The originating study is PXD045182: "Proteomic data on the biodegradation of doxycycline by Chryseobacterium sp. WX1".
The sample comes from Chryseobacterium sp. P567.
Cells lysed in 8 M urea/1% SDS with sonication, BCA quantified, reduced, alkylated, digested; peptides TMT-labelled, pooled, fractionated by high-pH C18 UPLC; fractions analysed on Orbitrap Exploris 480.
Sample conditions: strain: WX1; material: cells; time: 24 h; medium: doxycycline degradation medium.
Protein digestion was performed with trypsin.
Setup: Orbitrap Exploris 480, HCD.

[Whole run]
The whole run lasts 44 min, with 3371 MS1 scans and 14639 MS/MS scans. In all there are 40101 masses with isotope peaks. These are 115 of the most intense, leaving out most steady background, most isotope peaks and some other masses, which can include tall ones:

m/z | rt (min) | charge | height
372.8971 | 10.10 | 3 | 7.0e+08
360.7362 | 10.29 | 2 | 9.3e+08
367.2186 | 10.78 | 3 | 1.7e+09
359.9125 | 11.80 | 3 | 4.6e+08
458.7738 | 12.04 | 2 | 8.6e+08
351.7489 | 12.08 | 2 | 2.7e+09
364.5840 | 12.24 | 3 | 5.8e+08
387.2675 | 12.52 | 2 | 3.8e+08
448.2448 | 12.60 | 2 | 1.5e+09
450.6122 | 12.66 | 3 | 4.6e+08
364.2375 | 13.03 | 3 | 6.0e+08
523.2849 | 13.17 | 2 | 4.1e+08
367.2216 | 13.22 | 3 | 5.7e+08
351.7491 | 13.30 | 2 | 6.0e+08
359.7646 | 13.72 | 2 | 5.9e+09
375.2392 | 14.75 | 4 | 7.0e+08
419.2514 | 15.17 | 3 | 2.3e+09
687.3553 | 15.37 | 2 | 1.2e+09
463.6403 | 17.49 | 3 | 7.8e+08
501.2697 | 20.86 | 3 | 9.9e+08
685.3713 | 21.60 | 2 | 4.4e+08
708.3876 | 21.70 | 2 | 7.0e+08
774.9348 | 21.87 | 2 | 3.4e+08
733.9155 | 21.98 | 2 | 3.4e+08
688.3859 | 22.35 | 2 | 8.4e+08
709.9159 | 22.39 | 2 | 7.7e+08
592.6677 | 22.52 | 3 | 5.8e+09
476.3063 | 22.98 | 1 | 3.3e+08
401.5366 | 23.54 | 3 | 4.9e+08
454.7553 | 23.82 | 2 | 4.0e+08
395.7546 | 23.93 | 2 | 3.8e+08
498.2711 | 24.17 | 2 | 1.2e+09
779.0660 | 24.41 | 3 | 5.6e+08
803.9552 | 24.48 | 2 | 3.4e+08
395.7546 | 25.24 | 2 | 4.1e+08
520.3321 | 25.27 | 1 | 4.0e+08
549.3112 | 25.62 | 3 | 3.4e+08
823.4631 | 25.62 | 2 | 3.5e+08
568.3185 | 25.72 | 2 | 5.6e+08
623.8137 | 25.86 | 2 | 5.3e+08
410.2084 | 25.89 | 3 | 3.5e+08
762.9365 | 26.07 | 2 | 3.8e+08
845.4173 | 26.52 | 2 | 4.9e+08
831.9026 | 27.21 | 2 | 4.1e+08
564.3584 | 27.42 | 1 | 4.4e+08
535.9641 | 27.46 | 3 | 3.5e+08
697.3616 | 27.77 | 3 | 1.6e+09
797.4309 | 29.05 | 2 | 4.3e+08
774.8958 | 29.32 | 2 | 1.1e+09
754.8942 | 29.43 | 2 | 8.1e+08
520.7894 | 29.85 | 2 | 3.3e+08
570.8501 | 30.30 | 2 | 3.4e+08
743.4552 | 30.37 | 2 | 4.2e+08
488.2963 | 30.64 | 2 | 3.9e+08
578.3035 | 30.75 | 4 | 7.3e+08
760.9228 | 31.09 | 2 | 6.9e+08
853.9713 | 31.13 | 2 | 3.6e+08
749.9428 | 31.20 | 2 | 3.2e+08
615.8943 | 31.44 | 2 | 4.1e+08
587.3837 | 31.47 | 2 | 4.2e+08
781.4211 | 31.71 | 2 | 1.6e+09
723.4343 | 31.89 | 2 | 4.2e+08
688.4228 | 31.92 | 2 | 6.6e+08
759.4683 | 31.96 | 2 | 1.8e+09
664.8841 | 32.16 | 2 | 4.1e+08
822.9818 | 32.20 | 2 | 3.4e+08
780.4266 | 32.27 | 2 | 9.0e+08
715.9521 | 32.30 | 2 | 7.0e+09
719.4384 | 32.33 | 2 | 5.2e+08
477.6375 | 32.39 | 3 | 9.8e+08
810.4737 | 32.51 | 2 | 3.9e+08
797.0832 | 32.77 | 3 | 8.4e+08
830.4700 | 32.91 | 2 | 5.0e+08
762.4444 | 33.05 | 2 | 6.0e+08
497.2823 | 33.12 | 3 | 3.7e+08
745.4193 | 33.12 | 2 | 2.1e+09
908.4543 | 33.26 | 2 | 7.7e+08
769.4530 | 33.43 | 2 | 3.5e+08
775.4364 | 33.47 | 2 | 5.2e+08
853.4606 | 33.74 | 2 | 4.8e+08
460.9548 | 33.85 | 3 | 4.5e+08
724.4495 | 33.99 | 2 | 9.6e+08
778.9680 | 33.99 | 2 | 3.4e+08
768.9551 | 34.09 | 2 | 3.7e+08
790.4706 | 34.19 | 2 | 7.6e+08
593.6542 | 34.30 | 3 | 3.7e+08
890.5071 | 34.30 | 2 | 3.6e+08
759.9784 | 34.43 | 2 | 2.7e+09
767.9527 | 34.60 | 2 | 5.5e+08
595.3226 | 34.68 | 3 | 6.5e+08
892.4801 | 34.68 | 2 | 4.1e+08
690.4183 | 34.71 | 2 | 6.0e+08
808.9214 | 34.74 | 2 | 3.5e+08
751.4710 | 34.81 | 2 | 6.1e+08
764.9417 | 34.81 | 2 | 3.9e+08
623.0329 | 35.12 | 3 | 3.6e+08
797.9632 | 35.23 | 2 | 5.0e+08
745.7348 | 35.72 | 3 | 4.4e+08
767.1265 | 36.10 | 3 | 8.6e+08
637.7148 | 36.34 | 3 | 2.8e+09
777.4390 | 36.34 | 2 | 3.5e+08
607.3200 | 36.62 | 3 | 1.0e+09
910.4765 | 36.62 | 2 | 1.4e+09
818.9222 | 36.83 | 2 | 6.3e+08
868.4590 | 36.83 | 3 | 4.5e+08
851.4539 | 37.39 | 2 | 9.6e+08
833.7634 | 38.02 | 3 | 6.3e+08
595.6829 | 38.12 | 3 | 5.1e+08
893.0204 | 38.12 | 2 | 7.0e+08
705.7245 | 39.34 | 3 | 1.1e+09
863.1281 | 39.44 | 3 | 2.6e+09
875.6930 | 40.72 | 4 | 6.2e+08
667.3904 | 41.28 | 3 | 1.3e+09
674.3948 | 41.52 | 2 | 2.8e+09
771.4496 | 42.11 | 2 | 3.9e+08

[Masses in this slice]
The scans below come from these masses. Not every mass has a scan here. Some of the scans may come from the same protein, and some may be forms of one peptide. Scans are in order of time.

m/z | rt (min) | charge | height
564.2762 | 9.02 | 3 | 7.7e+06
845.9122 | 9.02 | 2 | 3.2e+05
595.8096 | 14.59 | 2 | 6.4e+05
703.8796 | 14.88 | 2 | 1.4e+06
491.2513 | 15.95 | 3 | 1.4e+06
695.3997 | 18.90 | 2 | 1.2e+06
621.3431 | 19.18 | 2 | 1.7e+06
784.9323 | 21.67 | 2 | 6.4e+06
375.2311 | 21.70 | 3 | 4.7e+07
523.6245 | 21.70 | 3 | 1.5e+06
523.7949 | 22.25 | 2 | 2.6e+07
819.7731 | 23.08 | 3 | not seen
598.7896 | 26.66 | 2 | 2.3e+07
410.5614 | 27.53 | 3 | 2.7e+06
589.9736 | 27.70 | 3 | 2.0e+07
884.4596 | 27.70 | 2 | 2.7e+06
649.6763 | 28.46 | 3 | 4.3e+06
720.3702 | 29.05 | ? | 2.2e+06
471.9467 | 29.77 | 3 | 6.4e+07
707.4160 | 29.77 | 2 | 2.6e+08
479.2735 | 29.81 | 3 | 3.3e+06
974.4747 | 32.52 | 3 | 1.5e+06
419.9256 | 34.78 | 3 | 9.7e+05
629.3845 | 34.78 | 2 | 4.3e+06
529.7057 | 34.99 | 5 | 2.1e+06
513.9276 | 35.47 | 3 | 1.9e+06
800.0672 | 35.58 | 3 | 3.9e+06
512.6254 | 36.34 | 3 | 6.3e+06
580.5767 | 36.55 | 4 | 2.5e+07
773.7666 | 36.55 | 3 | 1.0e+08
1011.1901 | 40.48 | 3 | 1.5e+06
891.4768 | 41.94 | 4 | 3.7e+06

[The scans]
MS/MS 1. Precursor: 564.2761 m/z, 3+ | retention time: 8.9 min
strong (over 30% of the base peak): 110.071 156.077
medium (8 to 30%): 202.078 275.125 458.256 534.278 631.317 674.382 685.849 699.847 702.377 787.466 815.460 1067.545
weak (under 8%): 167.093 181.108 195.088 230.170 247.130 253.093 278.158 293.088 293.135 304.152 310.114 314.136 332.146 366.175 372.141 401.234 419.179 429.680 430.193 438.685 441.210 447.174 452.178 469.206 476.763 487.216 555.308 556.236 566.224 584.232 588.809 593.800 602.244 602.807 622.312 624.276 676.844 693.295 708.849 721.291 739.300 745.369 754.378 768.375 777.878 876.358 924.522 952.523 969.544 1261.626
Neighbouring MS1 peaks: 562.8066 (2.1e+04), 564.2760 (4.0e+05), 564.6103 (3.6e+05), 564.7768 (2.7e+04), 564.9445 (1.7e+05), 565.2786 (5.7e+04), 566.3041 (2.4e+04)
Ranking:
  [TMT6plex]-GNGPFLHDHGHHH | low
  [TMT6plex]-GNGPFIHDHGHHH | very low
Source protein: Uncharacterized protein (EU348_13520, A0A411DU85, Chryseobacterium indologenes)
What each peak is (best match):
110.07  immonium H
156.08  y1
167.09  int(HG-CO)
195.09  int(HG)
230.17  whole tag
253.09  int(HD)
275.13  y2-H2O
293.14  y2
310.11  int(DHG)
332.15  int(HGH)
366.18  int(LHD)
401.23  b2
429.68  y7-H2O++
430.19  y3
438.69  y7++
447.17  int(HDHG)
458.26  b3
469.21  y4-H2O
476.76  b7++
487.22  y4
534.28  b8++
555.31  b4
593.80  b9-H2O++
602.81  b9++
622.31  b10-H2O++
624.28  y5
631.32  b10++
674.38  a5
699.85  b11++
702.38  b5
721.29  y6-H2O
739.30  y6
768.38  b12++
787.47  a6
815.46  b6
876.36  y7
924.52  a7
952.52  b7
1067.55  b8
1261.63  b10

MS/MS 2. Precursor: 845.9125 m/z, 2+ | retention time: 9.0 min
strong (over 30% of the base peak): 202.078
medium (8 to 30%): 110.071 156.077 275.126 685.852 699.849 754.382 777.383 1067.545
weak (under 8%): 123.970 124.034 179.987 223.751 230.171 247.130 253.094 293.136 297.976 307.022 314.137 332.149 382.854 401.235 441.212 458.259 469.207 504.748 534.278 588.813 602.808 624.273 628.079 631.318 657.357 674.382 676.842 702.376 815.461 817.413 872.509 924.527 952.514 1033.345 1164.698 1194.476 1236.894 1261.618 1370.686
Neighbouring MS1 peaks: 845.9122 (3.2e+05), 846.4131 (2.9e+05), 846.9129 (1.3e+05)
Ranking:
  [TMT6plex]-GNGPFLHDHGHHH | low
  [TMT6plex]-GNGPFIHDHGHHH | very low
Source protein: Uncharacterized protein (EU348_13520, A0A411DU85, Chryseobacterium indologenes)
What each peak is (best match):
110.07  immonium H
156.08  y1
230.17  whole tag
275.13  y2-H2O
293.14  y2
332.15  int(HGH)
401.24  b2
458.26  b3
469.21  y4-H2O
534.28  b8++
602.81  b9++
624.27  y5
631.32  b10++
674.38  a5
699.85  b11++
702.38  b5
815.46  b6
924.53  a7
952.51  b7
1067.55  b8
1261.62  b10

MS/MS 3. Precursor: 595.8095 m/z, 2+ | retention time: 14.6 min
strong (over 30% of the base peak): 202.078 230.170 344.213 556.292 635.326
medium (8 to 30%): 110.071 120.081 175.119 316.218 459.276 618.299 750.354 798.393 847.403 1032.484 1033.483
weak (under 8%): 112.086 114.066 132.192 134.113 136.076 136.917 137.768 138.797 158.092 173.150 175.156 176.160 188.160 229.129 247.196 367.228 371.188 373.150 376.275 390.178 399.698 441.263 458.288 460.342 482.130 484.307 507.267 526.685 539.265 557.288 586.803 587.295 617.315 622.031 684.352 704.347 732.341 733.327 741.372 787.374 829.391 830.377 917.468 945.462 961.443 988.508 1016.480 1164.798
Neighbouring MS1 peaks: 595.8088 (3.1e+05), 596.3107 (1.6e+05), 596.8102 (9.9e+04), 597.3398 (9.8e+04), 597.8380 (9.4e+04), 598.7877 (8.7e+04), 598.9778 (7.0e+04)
Ranking:
  [TMT6plex]-NPN[Deamidated]QGGFAR | high
Source protein: Bifunctional metallophosphatase/5'-nucleotidase (EG352_19580, A0AAD0Z2K4, Chryseobacterium indologenes)
What each peak is:
112.09  immonium R-NH3
120.08  immonium F
158.09  y1-NH3
175.12  y1
229.13  y2-NH3
230.17  whole tag
316.22  a1
344.21  b1
390.18  int(QGGF)
441.26  b2
507.27  y5
539.27  b3-NH3
556.29  b3
586.80  p-H2O++
587.30  p-NH3++
618.30  y6-NH3
635.33  y6
684.35  b4
733.33  y7-NH3
741.37  b5
750.35  y7
798.39  b6
830.38  y8-NH3
847.40  y8
917.47  a7
945.46  b7

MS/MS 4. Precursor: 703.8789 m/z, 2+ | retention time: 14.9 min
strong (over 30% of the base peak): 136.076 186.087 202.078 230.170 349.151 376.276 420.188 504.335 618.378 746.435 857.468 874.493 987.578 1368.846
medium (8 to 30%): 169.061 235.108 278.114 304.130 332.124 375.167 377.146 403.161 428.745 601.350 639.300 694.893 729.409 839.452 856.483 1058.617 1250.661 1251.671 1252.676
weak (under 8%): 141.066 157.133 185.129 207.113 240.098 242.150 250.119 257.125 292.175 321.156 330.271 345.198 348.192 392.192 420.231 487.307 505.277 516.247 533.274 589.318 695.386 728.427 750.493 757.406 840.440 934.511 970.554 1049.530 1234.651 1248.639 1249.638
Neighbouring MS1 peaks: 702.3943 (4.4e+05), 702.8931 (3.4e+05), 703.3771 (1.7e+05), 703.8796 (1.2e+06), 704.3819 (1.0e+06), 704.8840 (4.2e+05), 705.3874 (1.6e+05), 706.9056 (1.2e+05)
Ranking:
  ANYAIQQNQK[TMT6plex] | fairly high
Source protein: TolC family protein (EU348_02265, A0A411DI96, Chryseobacterium indologenes)
What each peak is:
136.08  immonium Y
157.13  int(AI-CO)
169.06  b2-NH3
185.13  int(AI)
186.09  b2
207.11  int(YA-CO)
230.17  whole tag
235.11  int(YA)
242.15  int(IQ)
250.12  int(NY-CO)
257.13  int(QQ)
278.11  int(NY)
321.16  a3
332.12  b3-NH3
348.19  int(YAI)
349.15  b3
376.28  y1
392.19  a4
403.16  b4-NH3
420.19  b4
487.31  y2-NH3
504.34  y2
505.28  a5
516.25  b5-NH3
533.27  b5
601.35  y3-NH3
618.38  y3
728.43  y4-H2O
729.41  y4-NH3
746.44  y4
857.47  y5-NH3
874.49  y5
970.55  y6-NH3
987.58  y6
1058.62  y7

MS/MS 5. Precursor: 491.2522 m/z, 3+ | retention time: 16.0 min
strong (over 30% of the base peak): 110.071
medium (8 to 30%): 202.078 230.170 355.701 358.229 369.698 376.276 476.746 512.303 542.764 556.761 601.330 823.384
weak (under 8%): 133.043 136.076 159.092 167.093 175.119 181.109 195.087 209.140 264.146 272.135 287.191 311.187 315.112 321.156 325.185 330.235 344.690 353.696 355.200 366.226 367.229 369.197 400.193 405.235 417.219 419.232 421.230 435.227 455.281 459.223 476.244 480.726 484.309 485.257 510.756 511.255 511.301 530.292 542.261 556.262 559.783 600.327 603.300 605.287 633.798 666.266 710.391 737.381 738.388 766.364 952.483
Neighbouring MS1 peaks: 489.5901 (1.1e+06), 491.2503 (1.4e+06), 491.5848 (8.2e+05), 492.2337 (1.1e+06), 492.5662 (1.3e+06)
Ranking:
  [TMT6plex]-GAPGHGYWQNR | high
Source protein: M1 family peptidase (EU348_06215, A0A411DKA6, Chryseobacterium indologenes)
What each peak is:
110.07  immonium H
136.08  immonium Y
159.09  immonium W
167.09  int(GH-CO)
175.12  y1
195.09  int(GH)
230.17  whole tag
272.14  y2-NH3
287.19  b1
325.19  b5++
330.24  a2
344.69  b6-H2O++
353.70  b6++
358.23  b2
400.19  y3-NH3
417.22  y3
435.23  b7++
455.28  b3
480.73  y7++
484.31  a4
512.30  b4
603.30  y4
766.36  y5
823.38  y6

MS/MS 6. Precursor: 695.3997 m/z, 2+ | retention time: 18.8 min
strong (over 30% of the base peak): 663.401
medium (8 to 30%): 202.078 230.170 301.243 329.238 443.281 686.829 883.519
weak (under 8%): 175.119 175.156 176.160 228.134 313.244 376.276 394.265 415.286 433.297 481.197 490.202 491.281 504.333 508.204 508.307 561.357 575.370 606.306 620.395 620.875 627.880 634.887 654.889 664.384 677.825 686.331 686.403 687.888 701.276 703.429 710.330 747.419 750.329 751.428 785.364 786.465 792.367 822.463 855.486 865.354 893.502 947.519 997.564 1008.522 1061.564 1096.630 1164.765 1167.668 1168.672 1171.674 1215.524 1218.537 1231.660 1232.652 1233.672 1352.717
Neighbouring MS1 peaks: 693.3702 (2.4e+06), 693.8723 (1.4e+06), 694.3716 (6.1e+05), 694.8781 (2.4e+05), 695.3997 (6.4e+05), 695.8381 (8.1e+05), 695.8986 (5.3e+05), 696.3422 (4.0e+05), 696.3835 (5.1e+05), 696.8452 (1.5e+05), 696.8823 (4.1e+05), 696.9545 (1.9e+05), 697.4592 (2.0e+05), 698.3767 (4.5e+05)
Ranking:
  [TMT6plex]-VNPM[Oxidation]QAAGK[TMT6plex] | high
Source protein: M1 family peptidase (EU348_06215, A0A411DKA6, Chryseobacterium indologenes)
What each peak is:
230.17  whole tag
301.24  a1
329.24  b1
376.28  y1
415.29  a2
433.30  y2
443.28  b2
504.33  y3
575.37  y4
663.40  p-CH4SO++
703.43  y5
751.43  b5-CH4SO
786.47  y6-CH4SO
822.46  b6-CH4SO
883.52  y7-CH4SO
893.50  b7-CH4SO
947.52  y7
997.56  y8-CH4SO
1061.56  y8

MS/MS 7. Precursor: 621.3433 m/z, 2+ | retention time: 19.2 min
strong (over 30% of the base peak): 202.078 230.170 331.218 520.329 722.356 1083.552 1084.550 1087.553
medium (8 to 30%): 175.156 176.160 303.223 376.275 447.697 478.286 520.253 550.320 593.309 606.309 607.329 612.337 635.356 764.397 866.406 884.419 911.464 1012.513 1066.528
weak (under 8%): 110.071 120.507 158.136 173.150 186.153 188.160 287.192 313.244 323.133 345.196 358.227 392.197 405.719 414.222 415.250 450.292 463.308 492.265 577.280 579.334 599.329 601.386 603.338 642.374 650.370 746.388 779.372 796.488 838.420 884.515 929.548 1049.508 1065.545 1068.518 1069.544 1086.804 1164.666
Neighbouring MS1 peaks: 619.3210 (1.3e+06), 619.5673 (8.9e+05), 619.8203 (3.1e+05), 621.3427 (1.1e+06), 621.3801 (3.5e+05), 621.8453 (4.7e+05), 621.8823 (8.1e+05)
Ranking:
  [TMT6plex]-TFEDGSK[TMT6plex] | high
Source protein: M1 family peptidase (EU348_06215, A0A411DKA6, Chryseobacterium indologenes)
What each peak is:
230.17  whole tag
303.22  a1
331.22  b1
376.28  y1
450.29  a2
463.31  y2
478.29  b2
520.33  y3
579.33  a3
607.33  b3
612.34  p-H2O++
635.36  y4
722.36  b4
746.39  y5-H2O
764.40  y5
779.37  b5
866.41  b6
911.46  y6

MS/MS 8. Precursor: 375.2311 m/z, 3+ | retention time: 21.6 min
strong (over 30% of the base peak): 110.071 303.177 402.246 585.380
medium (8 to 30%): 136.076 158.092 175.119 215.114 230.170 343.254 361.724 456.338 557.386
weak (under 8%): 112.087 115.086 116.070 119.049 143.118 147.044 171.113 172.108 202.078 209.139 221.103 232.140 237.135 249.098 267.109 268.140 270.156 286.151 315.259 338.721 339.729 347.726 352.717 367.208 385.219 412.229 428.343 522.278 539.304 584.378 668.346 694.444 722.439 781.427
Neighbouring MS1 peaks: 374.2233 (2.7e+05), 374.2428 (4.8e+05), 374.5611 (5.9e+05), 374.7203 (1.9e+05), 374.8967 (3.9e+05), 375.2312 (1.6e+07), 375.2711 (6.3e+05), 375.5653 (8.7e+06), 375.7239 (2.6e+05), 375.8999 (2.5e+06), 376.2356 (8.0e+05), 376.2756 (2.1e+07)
Ranking:
  [TMT6plex]-LLEHVAGR | high
Source protein: 7,8-dihydroneopterin aldolase (AOB46_07200, A0A0N0ZWT1, Chryseobacterium indologenes)
What each peak is:
110.07  immonium H
112.09  immonium R-NH3
143.12  int(VA-CO)
158.09  y1-NH3
171.11  int(VA)
175.12  y1
209.14  int(HV-CO)
215.11  y2-NH3
230.17  whole tag
232.14  y2
237.14  int(HV)
249.10  int(EH-H2O)
267.11  int(EH)
270.16  y5++
286.15  y3-NH3
303.18  y3
315.26  a1
343.25  b1
352.72  b4-H2O++
361.72  b4++
385.22  y4-NH3
402.25  y4
428.34  a2
456.34  b2
522.28  y5-NH3
539.30  y5
557.39  a3
585.38  b3
668.35  y6
694.44  a4
722.44  b4
781.43  y7

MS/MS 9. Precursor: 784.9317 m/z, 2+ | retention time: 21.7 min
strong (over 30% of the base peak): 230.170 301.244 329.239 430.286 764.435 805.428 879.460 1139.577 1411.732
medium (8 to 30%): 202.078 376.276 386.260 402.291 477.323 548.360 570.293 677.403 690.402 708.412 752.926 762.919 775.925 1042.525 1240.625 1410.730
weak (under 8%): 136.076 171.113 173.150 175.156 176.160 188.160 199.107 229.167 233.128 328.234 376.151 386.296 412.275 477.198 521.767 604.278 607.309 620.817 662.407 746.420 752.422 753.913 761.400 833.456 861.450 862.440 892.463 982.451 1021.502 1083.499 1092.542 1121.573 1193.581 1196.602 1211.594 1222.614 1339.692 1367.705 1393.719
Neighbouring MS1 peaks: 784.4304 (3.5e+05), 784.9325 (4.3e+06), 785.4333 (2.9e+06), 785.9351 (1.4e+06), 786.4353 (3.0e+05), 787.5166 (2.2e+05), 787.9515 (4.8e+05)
Ranking:
  [TMT6plex]-VTPYN[Deamidated]SEATK[TMT6plex] | high
Source protein: Demethylmenaquinone methyltransferase (menG, A0A0N0IXK3, Chryseobacterium indologenes)
What each peak is:
136.08  immonium Y
171.11  int(TP-CO)
199.11  int(TP)
230.17  whole tag
301.24  a1
329.24  b1
376.15  int(PYN[Deamidated])
376.28  y1
402.29  a2
412.28  b2-H2O
430.29  b2
477.20  int(TPYN[Deamidated])
477.32  y2
521.77  y7++
548.36  y3
570.29  y8++
620.82  y9++
662.41  a4
677.40  y4
690.40  b4
746.42  y5-H2O
764.44  y5
775.93  p-H2O++
805.43  b5
861.45  y6-H2O
862.44  y6-NH3
879.46  y6
892.46  b6
1021.50  b7
1042.53  y7
1092.54  b8
1121.57  y8-H2O
1139.58  y8
1193.58  b9
1222.61  y9-H2O
1240.63  y9

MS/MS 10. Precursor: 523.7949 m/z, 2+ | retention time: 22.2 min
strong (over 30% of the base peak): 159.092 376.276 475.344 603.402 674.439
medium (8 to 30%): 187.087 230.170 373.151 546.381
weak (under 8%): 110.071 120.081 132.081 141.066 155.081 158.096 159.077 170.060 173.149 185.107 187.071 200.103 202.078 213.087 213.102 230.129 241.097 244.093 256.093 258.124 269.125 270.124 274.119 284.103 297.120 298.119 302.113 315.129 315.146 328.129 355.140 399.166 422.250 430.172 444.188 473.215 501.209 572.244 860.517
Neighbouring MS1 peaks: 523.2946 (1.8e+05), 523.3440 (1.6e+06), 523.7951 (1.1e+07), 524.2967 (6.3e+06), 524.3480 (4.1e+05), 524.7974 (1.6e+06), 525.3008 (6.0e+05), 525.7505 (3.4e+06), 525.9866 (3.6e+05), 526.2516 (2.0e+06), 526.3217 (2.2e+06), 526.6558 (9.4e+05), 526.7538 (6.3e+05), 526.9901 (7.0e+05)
Ranking:
  ADWAGAVK[TMT6plex] | high
Source protein: TlpA family protein disulfide reductase (EU348_21990, A0A411DTH9, Chryseobacterium indologenes)
What each peak is:
159.08  a2
159.09  immonium W
187.07  b2
200.10  int(AGA)
230.13  int(WA-CO)
230.17  whole tag
258.12  int(WA)
274.12  int(DW-CO)
302.11  int(DW)
315.15  int(WAG)
355.14  b3-H2O
373.15  b3
376.28  y1
422.25  y6-NH3++
430.17  int(DWAG)
444.19  b4
473.22  a5
475.34  y2
501.21  b5
546.38  y3
572.24  b6
603.40  y4
674.44  y5
860.52  y6

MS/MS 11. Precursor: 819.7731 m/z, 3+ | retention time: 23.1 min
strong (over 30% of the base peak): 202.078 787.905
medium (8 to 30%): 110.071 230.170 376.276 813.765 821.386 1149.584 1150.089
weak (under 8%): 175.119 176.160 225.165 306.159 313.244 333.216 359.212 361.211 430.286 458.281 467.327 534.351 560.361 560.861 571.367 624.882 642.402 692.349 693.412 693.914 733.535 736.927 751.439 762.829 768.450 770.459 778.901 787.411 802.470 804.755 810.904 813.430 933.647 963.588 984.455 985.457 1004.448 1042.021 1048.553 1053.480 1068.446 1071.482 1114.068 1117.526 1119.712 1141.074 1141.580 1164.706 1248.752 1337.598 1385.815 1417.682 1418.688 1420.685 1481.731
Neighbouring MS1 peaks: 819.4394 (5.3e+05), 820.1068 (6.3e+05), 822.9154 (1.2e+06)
Ranking:
  [TMT6plex]-MTTEEYSHEGESLK[TMT6plex]K[TMT6plex] as its M+1 isotope | high
Source protein: DNA gyrase/topoisomerase IV subunit A (EU348_10420, A0A411DMK3, Chryseobacterium indologenes)
What each peak is:
110.07  immonium H
230.17  whole tag
333.22  a1
361.21  b1
376.28  y1
467.33  y4++
560.36  y6++
560.86  y6++ iso1
624.88  y7++
692.35  b4
693.41  y8++
693.91  y8++ iso1
733.54  y2
736.93  y9++
813.43  p-H2O+++
813.77  p-NH3+++
821.39  b5
933.65  y4
984.46  b6
985.46  b6 iso1
1048.55  y14++
1053.48  b7-H2O
1071.48  b7
1119.71  y6
1248.75  y7
1337.60  b9
1385.82  y8

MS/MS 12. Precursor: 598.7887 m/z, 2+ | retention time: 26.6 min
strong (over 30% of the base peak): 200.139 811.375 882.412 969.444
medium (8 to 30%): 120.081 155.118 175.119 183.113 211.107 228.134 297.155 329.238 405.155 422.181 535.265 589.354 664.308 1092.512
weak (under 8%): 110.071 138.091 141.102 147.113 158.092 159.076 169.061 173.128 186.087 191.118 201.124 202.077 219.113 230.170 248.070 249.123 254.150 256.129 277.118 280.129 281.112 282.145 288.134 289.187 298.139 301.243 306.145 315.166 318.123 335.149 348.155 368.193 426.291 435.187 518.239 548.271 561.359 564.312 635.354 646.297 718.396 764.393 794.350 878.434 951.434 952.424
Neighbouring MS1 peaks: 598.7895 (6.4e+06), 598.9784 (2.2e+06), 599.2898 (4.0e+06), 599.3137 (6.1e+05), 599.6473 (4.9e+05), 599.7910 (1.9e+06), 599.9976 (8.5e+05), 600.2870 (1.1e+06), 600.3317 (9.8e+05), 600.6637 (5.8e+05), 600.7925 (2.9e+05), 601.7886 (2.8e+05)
Ranking:
  NLSAFELSC[Carbamidomethyl]R | high
Source protein: Porin (EG352_09905, A0AAD0YVI4, Chryseobacterium indologenes)
What each peak is:
120.08  immonium F
158.09  y1-NH3
159.08  int(SA)
173.13  int(LS-CO)
175.12  y1
183.11  int(LS-H2O)
191.12  int(AF-CO)
200.14  a2
201.12  int(LS)
211.11  b2-NH3
219.11  int(AF)
228.13  b2
248.07  int(SC[Carbamidomethyl])
249.12  int(FE-CO)
277.12  int(FE)
288.13  int(SAF-H2O)
297.16  b3-H2O
298.14  b3-NH3
306.15  int(SAF)
315.17  b3
318.12  y2-NH3
335.15  y2
348.16  int(AFE)
368.19  b4-H2O
405.16  y3-NH3
422.18  y3
435.19  int(SAFE)
518.24  y4-NH3
535.27  y4
646.30  y5-H2O
664.31  y5
794.35  y6-NH3
811.38  y6
882.41  y7
951.43  y8-H2O
952.42  y8-NH3
969.44  y8

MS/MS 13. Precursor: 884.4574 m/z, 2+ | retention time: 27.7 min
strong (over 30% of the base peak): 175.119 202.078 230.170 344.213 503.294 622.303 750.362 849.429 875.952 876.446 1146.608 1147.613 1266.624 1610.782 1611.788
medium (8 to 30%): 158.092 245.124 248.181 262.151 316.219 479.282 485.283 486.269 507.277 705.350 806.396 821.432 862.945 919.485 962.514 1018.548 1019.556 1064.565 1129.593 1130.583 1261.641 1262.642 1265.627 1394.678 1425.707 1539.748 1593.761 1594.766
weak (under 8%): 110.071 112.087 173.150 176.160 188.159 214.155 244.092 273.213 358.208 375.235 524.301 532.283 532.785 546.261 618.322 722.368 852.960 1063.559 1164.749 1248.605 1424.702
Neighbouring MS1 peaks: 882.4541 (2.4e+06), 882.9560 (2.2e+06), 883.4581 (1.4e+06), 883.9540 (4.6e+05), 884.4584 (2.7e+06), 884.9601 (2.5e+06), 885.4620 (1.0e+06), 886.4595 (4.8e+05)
Ranking:
  [TMT6plex]-NYDQVLTSDQLSR | high
Source protein: a variant or close relative of M1 family peptidase (EU348_06215, A0A411DKA6, Chryseobacterium indologenes)
What each peak is:
112.09  immonium R-NH3
158.09  y1-NH3
175.12  y1
230.17  whole tag
244.09  int(DQ)
245.12  y2-NH3
262.15  y2
316.22  a1
344.21  b1
358.21  y3-NH3
375.24  y3
479.28  a2
485.28  y4-H2O
486.27  y4-NH3
503.29  y4
507.28  b2
618.32  y5
622.30  b3
705.35  y6
722.37  a4
750.36  b4
806.40  y7
821.43  a5
849.43  b5
875.95  p-NH3++
876.45  p-NH3++ iso1
919.49  y8
962.51  b6
1018.55  y9
1063.56  b7
1129.59  y10-NH3
1146.61  y10
1248.61  b9-NH3
1261.64  y11
1265.63  b9
1424.70  y12

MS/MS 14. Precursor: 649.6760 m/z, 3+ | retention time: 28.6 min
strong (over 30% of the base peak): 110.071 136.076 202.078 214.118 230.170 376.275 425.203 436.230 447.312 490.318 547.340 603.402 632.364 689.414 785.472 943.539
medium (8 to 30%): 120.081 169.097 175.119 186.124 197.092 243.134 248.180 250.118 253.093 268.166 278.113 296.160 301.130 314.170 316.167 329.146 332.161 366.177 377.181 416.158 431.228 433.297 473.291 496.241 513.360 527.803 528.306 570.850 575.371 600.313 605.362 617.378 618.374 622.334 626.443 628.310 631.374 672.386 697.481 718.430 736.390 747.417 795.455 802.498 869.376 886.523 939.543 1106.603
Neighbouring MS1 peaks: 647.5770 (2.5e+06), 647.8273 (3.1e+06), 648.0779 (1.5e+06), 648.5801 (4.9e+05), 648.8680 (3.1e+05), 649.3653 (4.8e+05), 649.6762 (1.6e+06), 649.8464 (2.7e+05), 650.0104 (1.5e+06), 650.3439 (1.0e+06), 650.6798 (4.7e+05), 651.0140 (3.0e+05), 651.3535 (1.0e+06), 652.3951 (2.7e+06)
Ranking:
  VNYVIDHYGPADLNK[TMT6plex] | high
Source protein: Alpha/beta hydrolase (EU348_15465, A0A411DQ63, Chryseobacterium indologenes)
What each peak is:
110.07  immonium H
136.08  immonium Y
186.12  a2
197.09  b2-NH3
214.12  b2
230.17  whole tag
366.18  int(IDH)
376.28  y1
377.18  b3
416.16  int(DHY)
473.29  y2-NH3
490.32  y2
603.40  y3
622.33  y9++
718.43  y4
736.39  y11++
886.52  y6
943.54  y7
1106.60  y8

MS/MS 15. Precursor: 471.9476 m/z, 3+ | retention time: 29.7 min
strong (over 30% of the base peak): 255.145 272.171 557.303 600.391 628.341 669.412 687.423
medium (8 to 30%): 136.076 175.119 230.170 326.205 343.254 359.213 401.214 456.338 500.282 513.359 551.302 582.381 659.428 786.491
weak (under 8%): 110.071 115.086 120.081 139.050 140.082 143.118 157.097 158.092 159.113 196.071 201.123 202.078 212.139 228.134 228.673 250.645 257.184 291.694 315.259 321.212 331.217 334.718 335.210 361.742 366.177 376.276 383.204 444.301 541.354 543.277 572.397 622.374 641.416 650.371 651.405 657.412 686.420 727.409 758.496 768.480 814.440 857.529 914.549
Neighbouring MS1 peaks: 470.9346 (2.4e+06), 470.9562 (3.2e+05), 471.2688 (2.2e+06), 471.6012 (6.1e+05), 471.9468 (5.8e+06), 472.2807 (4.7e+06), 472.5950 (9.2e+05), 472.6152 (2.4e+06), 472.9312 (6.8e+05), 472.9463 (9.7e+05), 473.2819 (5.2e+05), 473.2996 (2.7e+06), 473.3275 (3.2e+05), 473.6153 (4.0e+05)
Ranking:
  [TMT6plex]-ILGSSVAGVEPR | high
Source protein: Beta-ketoadipyl-CoA thiolase (pcaF, A0AAD0YYA5, Chryseobacterium indologenes)
What each peak is:
157.10  int(GV)
158.09  y1-NH3
175.12  y1
228.13  int(VAG)
230.17  whole tag
250.65  y4++
255.15  y2-NH3
272.17  y2
315.26  a1
343.25  b1
383.20  y3-H2O
401.21  y3
456.34  b2
500.28  y4
513.36  b3
557.30  y5
572.40  a4
582.38  b4-H2O
600.39  b4
628.34  y6
659.43  a5
669.41  b5-H2O
687.42  b5
727.41  y7
758.50  a6
768.48  b6-H2O
786.49  b6
814.44  y8
857.53  b7
914.55  b8

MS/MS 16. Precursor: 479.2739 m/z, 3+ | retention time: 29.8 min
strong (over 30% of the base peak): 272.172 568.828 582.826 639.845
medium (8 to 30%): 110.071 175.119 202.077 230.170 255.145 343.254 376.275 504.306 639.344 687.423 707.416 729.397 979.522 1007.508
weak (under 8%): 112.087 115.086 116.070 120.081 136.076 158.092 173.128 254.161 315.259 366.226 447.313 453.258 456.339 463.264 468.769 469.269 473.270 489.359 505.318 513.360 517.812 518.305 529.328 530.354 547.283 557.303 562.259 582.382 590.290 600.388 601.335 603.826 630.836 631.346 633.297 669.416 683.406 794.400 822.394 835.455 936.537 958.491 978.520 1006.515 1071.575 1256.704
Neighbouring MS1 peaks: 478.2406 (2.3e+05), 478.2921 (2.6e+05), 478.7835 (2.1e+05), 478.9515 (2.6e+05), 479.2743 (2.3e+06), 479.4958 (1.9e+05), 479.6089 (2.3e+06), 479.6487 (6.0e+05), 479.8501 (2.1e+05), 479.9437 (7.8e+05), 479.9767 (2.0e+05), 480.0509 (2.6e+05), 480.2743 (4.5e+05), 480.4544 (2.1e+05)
Ranking: unassigned

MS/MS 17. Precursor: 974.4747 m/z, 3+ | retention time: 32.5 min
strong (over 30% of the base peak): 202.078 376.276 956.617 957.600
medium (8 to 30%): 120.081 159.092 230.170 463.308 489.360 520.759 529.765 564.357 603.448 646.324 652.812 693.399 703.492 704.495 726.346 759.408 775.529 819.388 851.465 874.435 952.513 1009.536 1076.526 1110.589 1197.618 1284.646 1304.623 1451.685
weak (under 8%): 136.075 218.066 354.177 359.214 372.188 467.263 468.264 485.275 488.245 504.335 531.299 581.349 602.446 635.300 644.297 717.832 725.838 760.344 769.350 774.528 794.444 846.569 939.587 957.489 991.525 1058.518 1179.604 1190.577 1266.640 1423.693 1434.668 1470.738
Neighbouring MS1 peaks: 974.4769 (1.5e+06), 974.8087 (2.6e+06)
Ranking:
  [TMT6plex]-ETADIDTTNNFWSSTGTGTETSK[TMT6plex] | high
Source protein: M1 family peptidase (EU348_06215, A0A411DKA6, Chryseobacterium indologenes)
What each peak is:
120.08  immonium F
159.09  immonium W
230.17  whole tag
359.21  b1
376.28  y1
463.31  y2
531.30  b3
564.36  y3
646.32  b4
693.40  y4
759.41  b5
794.44  y5
851.47  y6
874.44  b6
952.51  y7
991.53  y8-H2O
1009.54  y8
1058.52  b8-H2O
1076.53  b8
1110.59  y9
1179.60  y10-H2O
1190.58  b9
1197.62  y10
1266.64  y11-H2O
1284.65  y11
1304.62  b10
1423.69  a11
1434.67  b11-NH3
1451.69  b11
1470.74  y12

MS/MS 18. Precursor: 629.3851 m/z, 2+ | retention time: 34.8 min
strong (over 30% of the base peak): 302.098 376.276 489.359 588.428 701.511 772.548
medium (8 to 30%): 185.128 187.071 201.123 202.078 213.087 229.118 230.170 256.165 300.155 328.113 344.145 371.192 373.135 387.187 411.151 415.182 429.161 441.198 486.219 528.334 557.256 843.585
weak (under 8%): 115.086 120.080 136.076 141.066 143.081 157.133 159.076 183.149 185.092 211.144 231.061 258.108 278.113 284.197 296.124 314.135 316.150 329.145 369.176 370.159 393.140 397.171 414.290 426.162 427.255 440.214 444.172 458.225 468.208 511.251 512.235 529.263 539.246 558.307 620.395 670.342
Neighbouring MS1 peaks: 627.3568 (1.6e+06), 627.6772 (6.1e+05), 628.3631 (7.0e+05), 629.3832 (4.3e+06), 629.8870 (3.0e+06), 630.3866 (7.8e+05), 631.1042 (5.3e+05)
Ranking:
  ADDLAAIVIK[TMT6plex] | high
Source protein: Beta-ketoadipyl-CoA thiolase (pcaF, A0AAD0YYA5, Chryseobacterium indologenes)
What each peak is:
115.09  int(AA-CO)
143.08  int(AA)
157.13  int(LA-CO)
159.08  a2
185.13  int(LA)
187.07  b2
201.12  int(DL-CO)
229.12  int(DL)
230.17  whole tag
231.06  int(DD)
256.17  int(LAA)
284.20  int(AIV)
300.16  int(DLA)
302.10  b3
344.15  int(DDL)
371.19  int(DLAA)
376.28  y1
387.19  a4
397.17  b4-H2O
415.18  b4
458.23  a5
468.21  b5-H2O
486.22  b5
489.36  y2
529.26  a6
539.25  b6-H2O
557.26  b6
588.43  y3
670.34  b7
701.51  y4
772.55  y5
843.59  y6

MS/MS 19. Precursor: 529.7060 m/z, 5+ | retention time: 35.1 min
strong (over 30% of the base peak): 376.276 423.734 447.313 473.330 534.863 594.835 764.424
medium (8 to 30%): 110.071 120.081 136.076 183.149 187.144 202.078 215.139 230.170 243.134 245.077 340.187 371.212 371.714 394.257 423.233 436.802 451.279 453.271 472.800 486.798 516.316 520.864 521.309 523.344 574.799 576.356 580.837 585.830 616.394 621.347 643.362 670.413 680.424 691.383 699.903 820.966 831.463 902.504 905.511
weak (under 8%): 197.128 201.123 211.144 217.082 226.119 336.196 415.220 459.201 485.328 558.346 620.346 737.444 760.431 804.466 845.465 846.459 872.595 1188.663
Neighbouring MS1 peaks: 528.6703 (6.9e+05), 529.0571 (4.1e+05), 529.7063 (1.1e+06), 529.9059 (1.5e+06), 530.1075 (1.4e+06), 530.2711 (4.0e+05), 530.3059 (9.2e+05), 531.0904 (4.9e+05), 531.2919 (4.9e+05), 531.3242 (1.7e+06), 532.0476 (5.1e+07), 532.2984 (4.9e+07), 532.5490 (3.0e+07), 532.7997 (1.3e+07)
Ranking:
  [TMT6plex]-K[TMT6plex]AENASEPIEIVTLDEAK[TMT6plex] | high
Source protein: M1 family peptidase (EU348_06215, A0A411DKA6, Chryseobacterium indologenes)
What each peak is:
183.15  int(PI-CO)
187.14  int(TL-CO)
197.13  int(TL-H2O)
201.12  int(VT)
211.14  int(PI)
215.14  int(TL)
217.08  int(SE)
230.17  whole tag
243.13  int(IE)
245.08  int(DE)
340.19  int(EPI)
376.28  y1
394.26  b3++
447.31  y2
451.28  b4++
453.27  int(PIEI)
486.80  b5++
521.31  b6-H2O++
558.35  y3-H2O
576.36  y3
585.83  b7-H2O++
594.84  b7++
643.36  b8++
691.38  y4
699.90  b9++
764.42  b10++
804.47  y5
820.97  b11++
905.51  y6
1188.66  b7

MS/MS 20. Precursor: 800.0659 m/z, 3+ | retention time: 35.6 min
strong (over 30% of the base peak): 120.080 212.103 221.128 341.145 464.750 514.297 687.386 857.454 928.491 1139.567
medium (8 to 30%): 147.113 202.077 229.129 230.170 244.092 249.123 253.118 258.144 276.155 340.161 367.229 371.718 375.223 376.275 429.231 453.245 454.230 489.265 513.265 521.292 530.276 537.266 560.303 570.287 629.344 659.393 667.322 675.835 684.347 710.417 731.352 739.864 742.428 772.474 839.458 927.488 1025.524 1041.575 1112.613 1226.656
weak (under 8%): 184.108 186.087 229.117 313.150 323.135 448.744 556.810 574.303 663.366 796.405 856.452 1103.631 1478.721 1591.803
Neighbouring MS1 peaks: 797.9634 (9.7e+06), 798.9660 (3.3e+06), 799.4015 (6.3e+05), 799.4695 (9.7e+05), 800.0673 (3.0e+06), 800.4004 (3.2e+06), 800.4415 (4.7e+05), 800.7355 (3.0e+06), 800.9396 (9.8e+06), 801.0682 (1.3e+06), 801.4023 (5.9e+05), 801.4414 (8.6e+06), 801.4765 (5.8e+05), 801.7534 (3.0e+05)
Ranking:
  [TMT6plex]-HFPVEGENPNQLPNEITFS | high
Source protein: TPM domain-containing protein (EU348_13975, A0A411DPE4, Chryseobacterium indologenes)
What each peak is:
120.08  immonium F
230.17  whole tag
253.12  y2
323.14  int(ENP-H2O)
340.16  int(PNQ)
341.15  int(ENP)
367.23  b1
448.74  b6++
453.25  int(PNQL)
454.23  int(LPNE)
513.27  b7++
514.30  b2
570.29  b8++
667.32  b10-NH3++
675.84  b10++
710.42  b4
731.35  b11-NH3++
739.86  b11++
796.41  b12++
839.46  b5
1025.52  b7
1139.57  b8
1478.72  b11
1591.80  b12

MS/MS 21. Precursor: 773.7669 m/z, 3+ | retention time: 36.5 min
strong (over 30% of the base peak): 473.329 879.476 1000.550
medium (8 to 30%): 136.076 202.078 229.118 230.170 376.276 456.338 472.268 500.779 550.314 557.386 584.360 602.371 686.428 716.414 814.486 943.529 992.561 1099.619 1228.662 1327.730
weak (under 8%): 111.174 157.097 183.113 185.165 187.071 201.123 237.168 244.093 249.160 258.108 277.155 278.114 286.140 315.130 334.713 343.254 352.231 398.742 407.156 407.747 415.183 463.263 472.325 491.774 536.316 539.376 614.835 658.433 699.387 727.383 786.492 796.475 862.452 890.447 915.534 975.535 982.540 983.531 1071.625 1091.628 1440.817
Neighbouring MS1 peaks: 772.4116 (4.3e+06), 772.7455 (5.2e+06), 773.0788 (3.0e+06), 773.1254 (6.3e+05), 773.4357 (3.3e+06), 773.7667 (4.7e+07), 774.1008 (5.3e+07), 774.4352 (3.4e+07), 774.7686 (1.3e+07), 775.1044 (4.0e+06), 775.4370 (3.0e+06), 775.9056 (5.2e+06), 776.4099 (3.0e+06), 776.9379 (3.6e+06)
Ranking:
  [TMT6plex]-LITEQEGVEVIYNEPK[TMT6plex] | high
Source protein: Uncharacterized protein (EU348_13520, A0A411DU85, Chryseobacterium indologenes)
What each peak is:
136.08  immonium Y
157.10  int(GV)
187.07  int(EG)
201.12  int(VE-CO)
229.12  int(VE)
230.17  whole tag
237.17  y2++
244.09  int(NE)
249.16  int(IY-CO)
258.11  int(EQ)
277.16  int(IY)
278.11  int(YN)
286.14  int(EGV)
315.13  int(QEG)
343.25  b1
376.28  y1
407.16  int(YNE)
415.18  int(EGVE)
456.34  b2
473.33  y2
539.38  b3-H2O
557.39  b3
584.36  y3-H2O
602.37  y3
658.43  a4
686.43  b4
699.39  y4-NH3
716.41  y4
786.49  a5
796.48  b5-H2O
814.49  b5
862.45  y5-NH3
879.48  y5
915.53  a6
943.53  b6
975.54  y6-NH3
982.54  b7-H2O
983.53  b7-NH3
992.56  y6
1000.55  b7
1071.63  a8
1091.63  y7
1099.62  b8
1228.66  b9
1327.73  b10
1440.82  b11

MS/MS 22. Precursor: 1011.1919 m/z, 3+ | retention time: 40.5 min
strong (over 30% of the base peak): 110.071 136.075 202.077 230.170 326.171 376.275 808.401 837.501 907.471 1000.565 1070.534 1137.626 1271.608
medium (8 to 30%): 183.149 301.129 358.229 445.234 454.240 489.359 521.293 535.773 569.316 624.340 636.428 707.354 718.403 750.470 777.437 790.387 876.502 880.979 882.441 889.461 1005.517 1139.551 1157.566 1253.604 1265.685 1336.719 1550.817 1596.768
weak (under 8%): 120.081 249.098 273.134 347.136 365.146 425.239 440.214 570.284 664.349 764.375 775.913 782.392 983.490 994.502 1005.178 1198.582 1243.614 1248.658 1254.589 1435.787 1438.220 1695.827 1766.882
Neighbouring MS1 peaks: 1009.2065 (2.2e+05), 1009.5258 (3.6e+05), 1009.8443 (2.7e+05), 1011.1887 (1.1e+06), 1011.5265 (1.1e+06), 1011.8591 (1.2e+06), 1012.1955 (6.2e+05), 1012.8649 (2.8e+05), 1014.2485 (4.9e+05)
Ranking:
  [TMT6plex]-QYGETVYSNPIDVAQHYSNFLK[TMT6plex] | high
Source protein: Bifunctional metallophosphatase/5'-nucleotidase (EG352_19580, A0AAD0Z2K4, Chryseobacterium indologenes)
What each peak is:
110.07  immonium H
120.08  immonium F
136.08  immonium Y
230.17  whole tag
273.13  int(HY-CO)
301.13  int(HY)
326.17  int(PID)
347.14  int(YSN-H2O)
358.23  b1
365.15  int(YSN)
376.28  y1
425.24  int(PIDV)
440.21  int(NPID)
489.36  y2
521.29  b2
569.32  y7++
624.34  y8-H2O++
636.43  y3
707.35  b4
718.40  y10++
750.47  y4
775.91  y11++
790.39  b5-H2O
808.40  b5
837.50  y5
880.98  y13++
889.46  b6-H2O
907.47  b6
1000.57  y6
1005.18  p-H2O+++
1005.52  p-NH3+++
1070.53  b7
1137.63  y7
1139.55  b8-H2O
1157.57  b8
1243.61  a9
1248.66  y8-NH3
1253.60  b9-H2O
1254.59  b9-NH3
1265.69  y8
1271.61  b9
1336.72  y9
1435.79  y10
1550.82  y11
1596.77  b12
1695.83  b13
1766.88  b14

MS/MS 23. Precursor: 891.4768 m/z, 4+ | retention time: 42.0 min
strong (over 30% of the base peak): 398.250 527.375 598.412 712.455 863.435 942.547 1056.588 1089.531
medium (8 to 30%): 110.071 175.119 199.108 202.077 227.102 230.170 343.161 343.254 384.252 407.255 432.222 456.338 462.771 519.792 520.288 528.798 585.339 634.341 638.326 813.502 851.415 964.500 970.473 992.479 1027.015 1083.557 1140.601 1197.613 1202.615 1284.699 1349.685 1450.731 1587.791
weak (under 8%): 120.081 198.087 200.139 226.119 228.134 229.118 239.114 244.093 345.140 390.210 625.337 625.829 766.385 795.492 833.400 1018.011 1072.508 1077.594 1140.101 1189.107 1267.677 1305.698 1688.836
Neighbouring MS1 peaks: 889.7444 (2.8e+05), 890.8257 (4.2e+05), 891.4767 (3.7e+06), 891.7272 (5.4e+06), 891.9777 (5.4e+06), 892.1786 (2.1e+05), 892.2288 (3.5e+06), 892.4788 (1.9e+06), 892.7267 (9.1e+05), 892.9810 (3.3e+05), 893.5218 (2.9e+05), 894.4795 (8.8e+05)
Ranking:
  [TMT6plex]-ILAANTENIDIILGGHTHTFLPEPQTFTNR | high
Source protein: Bifunctional metallophosphatase/5'-nucleotidase (EG352_19580, A0AAD0Z2K4, Chryseobacterium indologenes)
What each peak is:
110.07  immonium H
120.08  immonium F
175.12  y1
199.11  int(PE-CO)
200.14  int(NI-CO)
226.12  int(PQ)
227.10  int(PE)
228.13  int(NI)
229.12  int(ID)
230.17  whole tag
239.11  int(HT)
244.09  int(EN)
343.16  int(NID)
343.25  b1
345.14  int(NTE)
390.21  y3
432.22  y7++
456.34  b2
527.38  b3
598.41  b4
638.33  y5
712.46  b5
766.39  y6
795.49  b6-H2O
813.50  b6
863.44  y7
942.55  b7
970.47  y17++
992.48  y8
1018.01  y18-H2O++
1027.02  y18++
1056.59  b8
1072.51  y9-NH3
1083.56  y19++
1089.53  y9
1140.10  y20++
1140.60  y20++ iso1
1189.11  y21-NH3++
1197.61  y21++
1202.62  y10
1267.68  b10-NH3
1284.70  b10
1349.69  y11
1450.73  y12
1587.79  y13
1688.84  y14

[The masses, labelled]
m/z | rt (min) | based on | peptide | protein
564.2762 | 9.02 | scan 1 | [TMT6plex]-GNGPFLHDHGHHH (I or L uncertain) | Uncharacterized protein (A0A411DU85)
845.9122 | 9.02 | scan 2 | [TMT6plex]-GNGPFLHDHGHHH (I or L uncertain) | Uncharacterized protein (A0A411DU85)
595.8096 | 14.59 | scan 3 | [TMT6plex]-NPN[Deamidated]QGGFAR | Bifunctional metallophosphatase/5'-nucleotidase (A0AAD0Z2K4)
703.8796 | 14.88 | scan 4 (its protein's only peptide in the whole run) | ANYAIQQNQK[TMT6plex] | TolC family protein (A0A411DI96) (rests on one peptide)
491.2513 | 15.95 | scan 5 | [TMT6plex]-GAPGHGYWQNR | M1 family peptidase (A0A411DKA6)
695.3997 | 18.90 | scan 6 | [TMT6plex]-VNPM[Oxidation]QAAGK[TMT6plex] | M1 family peptidase (A0A411DKA6)
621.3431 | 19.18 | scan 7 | [TMT6plex]-TFEDGSK[TMT6plex] | M1 family peptidase (A0A411DKA6)
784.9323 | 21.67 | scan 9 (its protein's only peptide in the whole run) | [TMT6plex]-VTPYN[Deamidated]SEATK[TMT6plex] | menG (rests on one peptide)
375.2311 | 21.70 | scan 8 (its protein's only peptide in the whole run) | [TMT6plex]-LLEHVAGR | 7,8-dihydroneopterin aldolase (A0A0N0ZWT1) (rests on one peptide)
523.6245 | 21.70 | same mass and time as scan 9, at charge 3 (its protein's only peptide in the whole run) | [TMT6plex]-VTPYN[Deamidated]SEATK[TMT6plex] | menG (rests on one peptide)
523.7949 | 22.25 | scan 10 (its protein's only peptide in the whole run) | ADWAGAVK[TMT6plex] | TlpA family protein disulfide reductase (A0A411DTH9) (rests on one peptide)
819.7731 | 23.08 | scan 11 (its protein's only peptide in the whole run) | [TMT6plex]-MTTEEYSHEGESLK[TMT6plex]K[TMT6plex] as its M+1 isotope | DNA gyrase/topoisomerase IV subunit A (A0A411DMK3) (rests on one peptide)
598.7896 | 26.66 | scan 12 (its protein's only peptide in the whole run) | NLSAFELSC[Carbamidomethyl]R | Porin (A0AAD0YVI4) (rests on one peptide)
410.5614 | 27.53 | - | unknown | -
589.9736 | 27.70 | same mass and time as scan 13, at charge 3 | [TMT6plex]-NYDQVLTSDQLSR | a variant or close relative of M1 family peptidase (A0A411DKA6)
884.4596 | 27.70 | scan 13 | [TMT6plex]-NYDQVLTSDQLSR | a variant or close relative of M1 family peptidase (A0A411DKA6)
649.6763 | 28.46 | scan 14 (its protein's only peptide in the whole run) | VNYVIDHYGPADLNK[TMT6plex] | Alpha/beta hydrolase (A0A411DQ63) (rests on one peptide)
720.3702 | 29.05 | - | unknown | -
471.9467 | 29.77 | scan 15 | [TMT6plex]-ILGSSVAGVEPR | pcaF
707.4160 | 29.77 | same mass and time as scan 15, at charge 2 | [TMT6plex]-ILGSSVAGVEPR | pcaF
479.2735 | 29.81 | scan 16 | unknown | -
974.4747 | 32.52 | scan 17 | [TMT6plex]-ETADIDTTNNFWSSTGTGTETSK[TMT6plex] | M1 family peptidase (A0A411DKA6)
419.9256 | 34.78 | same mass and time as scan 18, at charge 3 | ADDLAAIVIK[TMT6plex] | pcaF
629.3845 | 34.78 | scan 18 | ADDLAAIVIK[TMT6plex] | pcaF
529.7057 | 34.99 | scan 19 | [TMT6plex]-K[TMT6plex]AENASEPIEIVTLDEAK[TMT6plex] | M1 family peptidase (A0A411DKA6)
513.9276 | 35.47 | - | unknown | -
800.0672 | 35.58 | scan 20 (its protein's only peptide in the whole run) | [TMT6plex]-HFPVEGENPNQLPNEITFS | TPM domain-containing protein (A0A411DPE4) (rests on one peptide)
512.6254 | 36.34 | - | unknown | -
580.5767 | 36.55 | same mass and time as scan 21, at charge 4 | [TMT6plex]-LITEQEGVEVIYNEPK[TMT6plex] | Uncharacterized protein (A0A411DU85)
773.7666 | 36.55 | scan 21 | [TMT6plex]-LITEQEGVEVIYNEPK[TMT6plex] | Uncharacterized protein (A0A411DU85)
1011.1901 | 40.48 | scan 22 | [TMT6plex]-QYGETVYSNPIDVAQHYSNFLK[TMT6plex] | Bifunctional metallophosphatase/5'-nucleotidase (A0AAD0Z2K4)
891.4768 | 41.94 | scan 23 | [TMT6plex]-ILAANTENIDIILGGHTHTFLPEPQTFTNR | Bifunctional metallophosphatase/5'-nucleotidase (A0AAD0Z2K4)

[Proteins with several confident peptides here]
- Scans 1, 2 and 21: 2 peptides of Uncharacterized protein (EU348_13520, A0A411DU85, Chryseobacterium indologenes). These scans cover residues 65-93 of its 93 residues.
- Scans 3, 22 and 23: 3 peptides of Bifunctional metallophosphatase/5'-nucleotidase (EG352_19580, A0AAD0Z2K4, Chryseobacterium indologenes). These scans cover residues 62-70, 191-212 and 241-270 of its 316 residues.
- Scans 5, 6, 7, 13, 17 and 19: 6 peptides of M1 family peptidase (EU348_06215, A0A411DKA6, Chryseobacterium indologenes) or of its close relatives.
- Scans 15 and 18: 2 peptides of Beta-ketoadipyl-CoA thiolase (pcaF, A0AAD0YYA5, Chryseobacterium indologenes). These scans cover residues 26-35 and 282-293 of its 401 residues.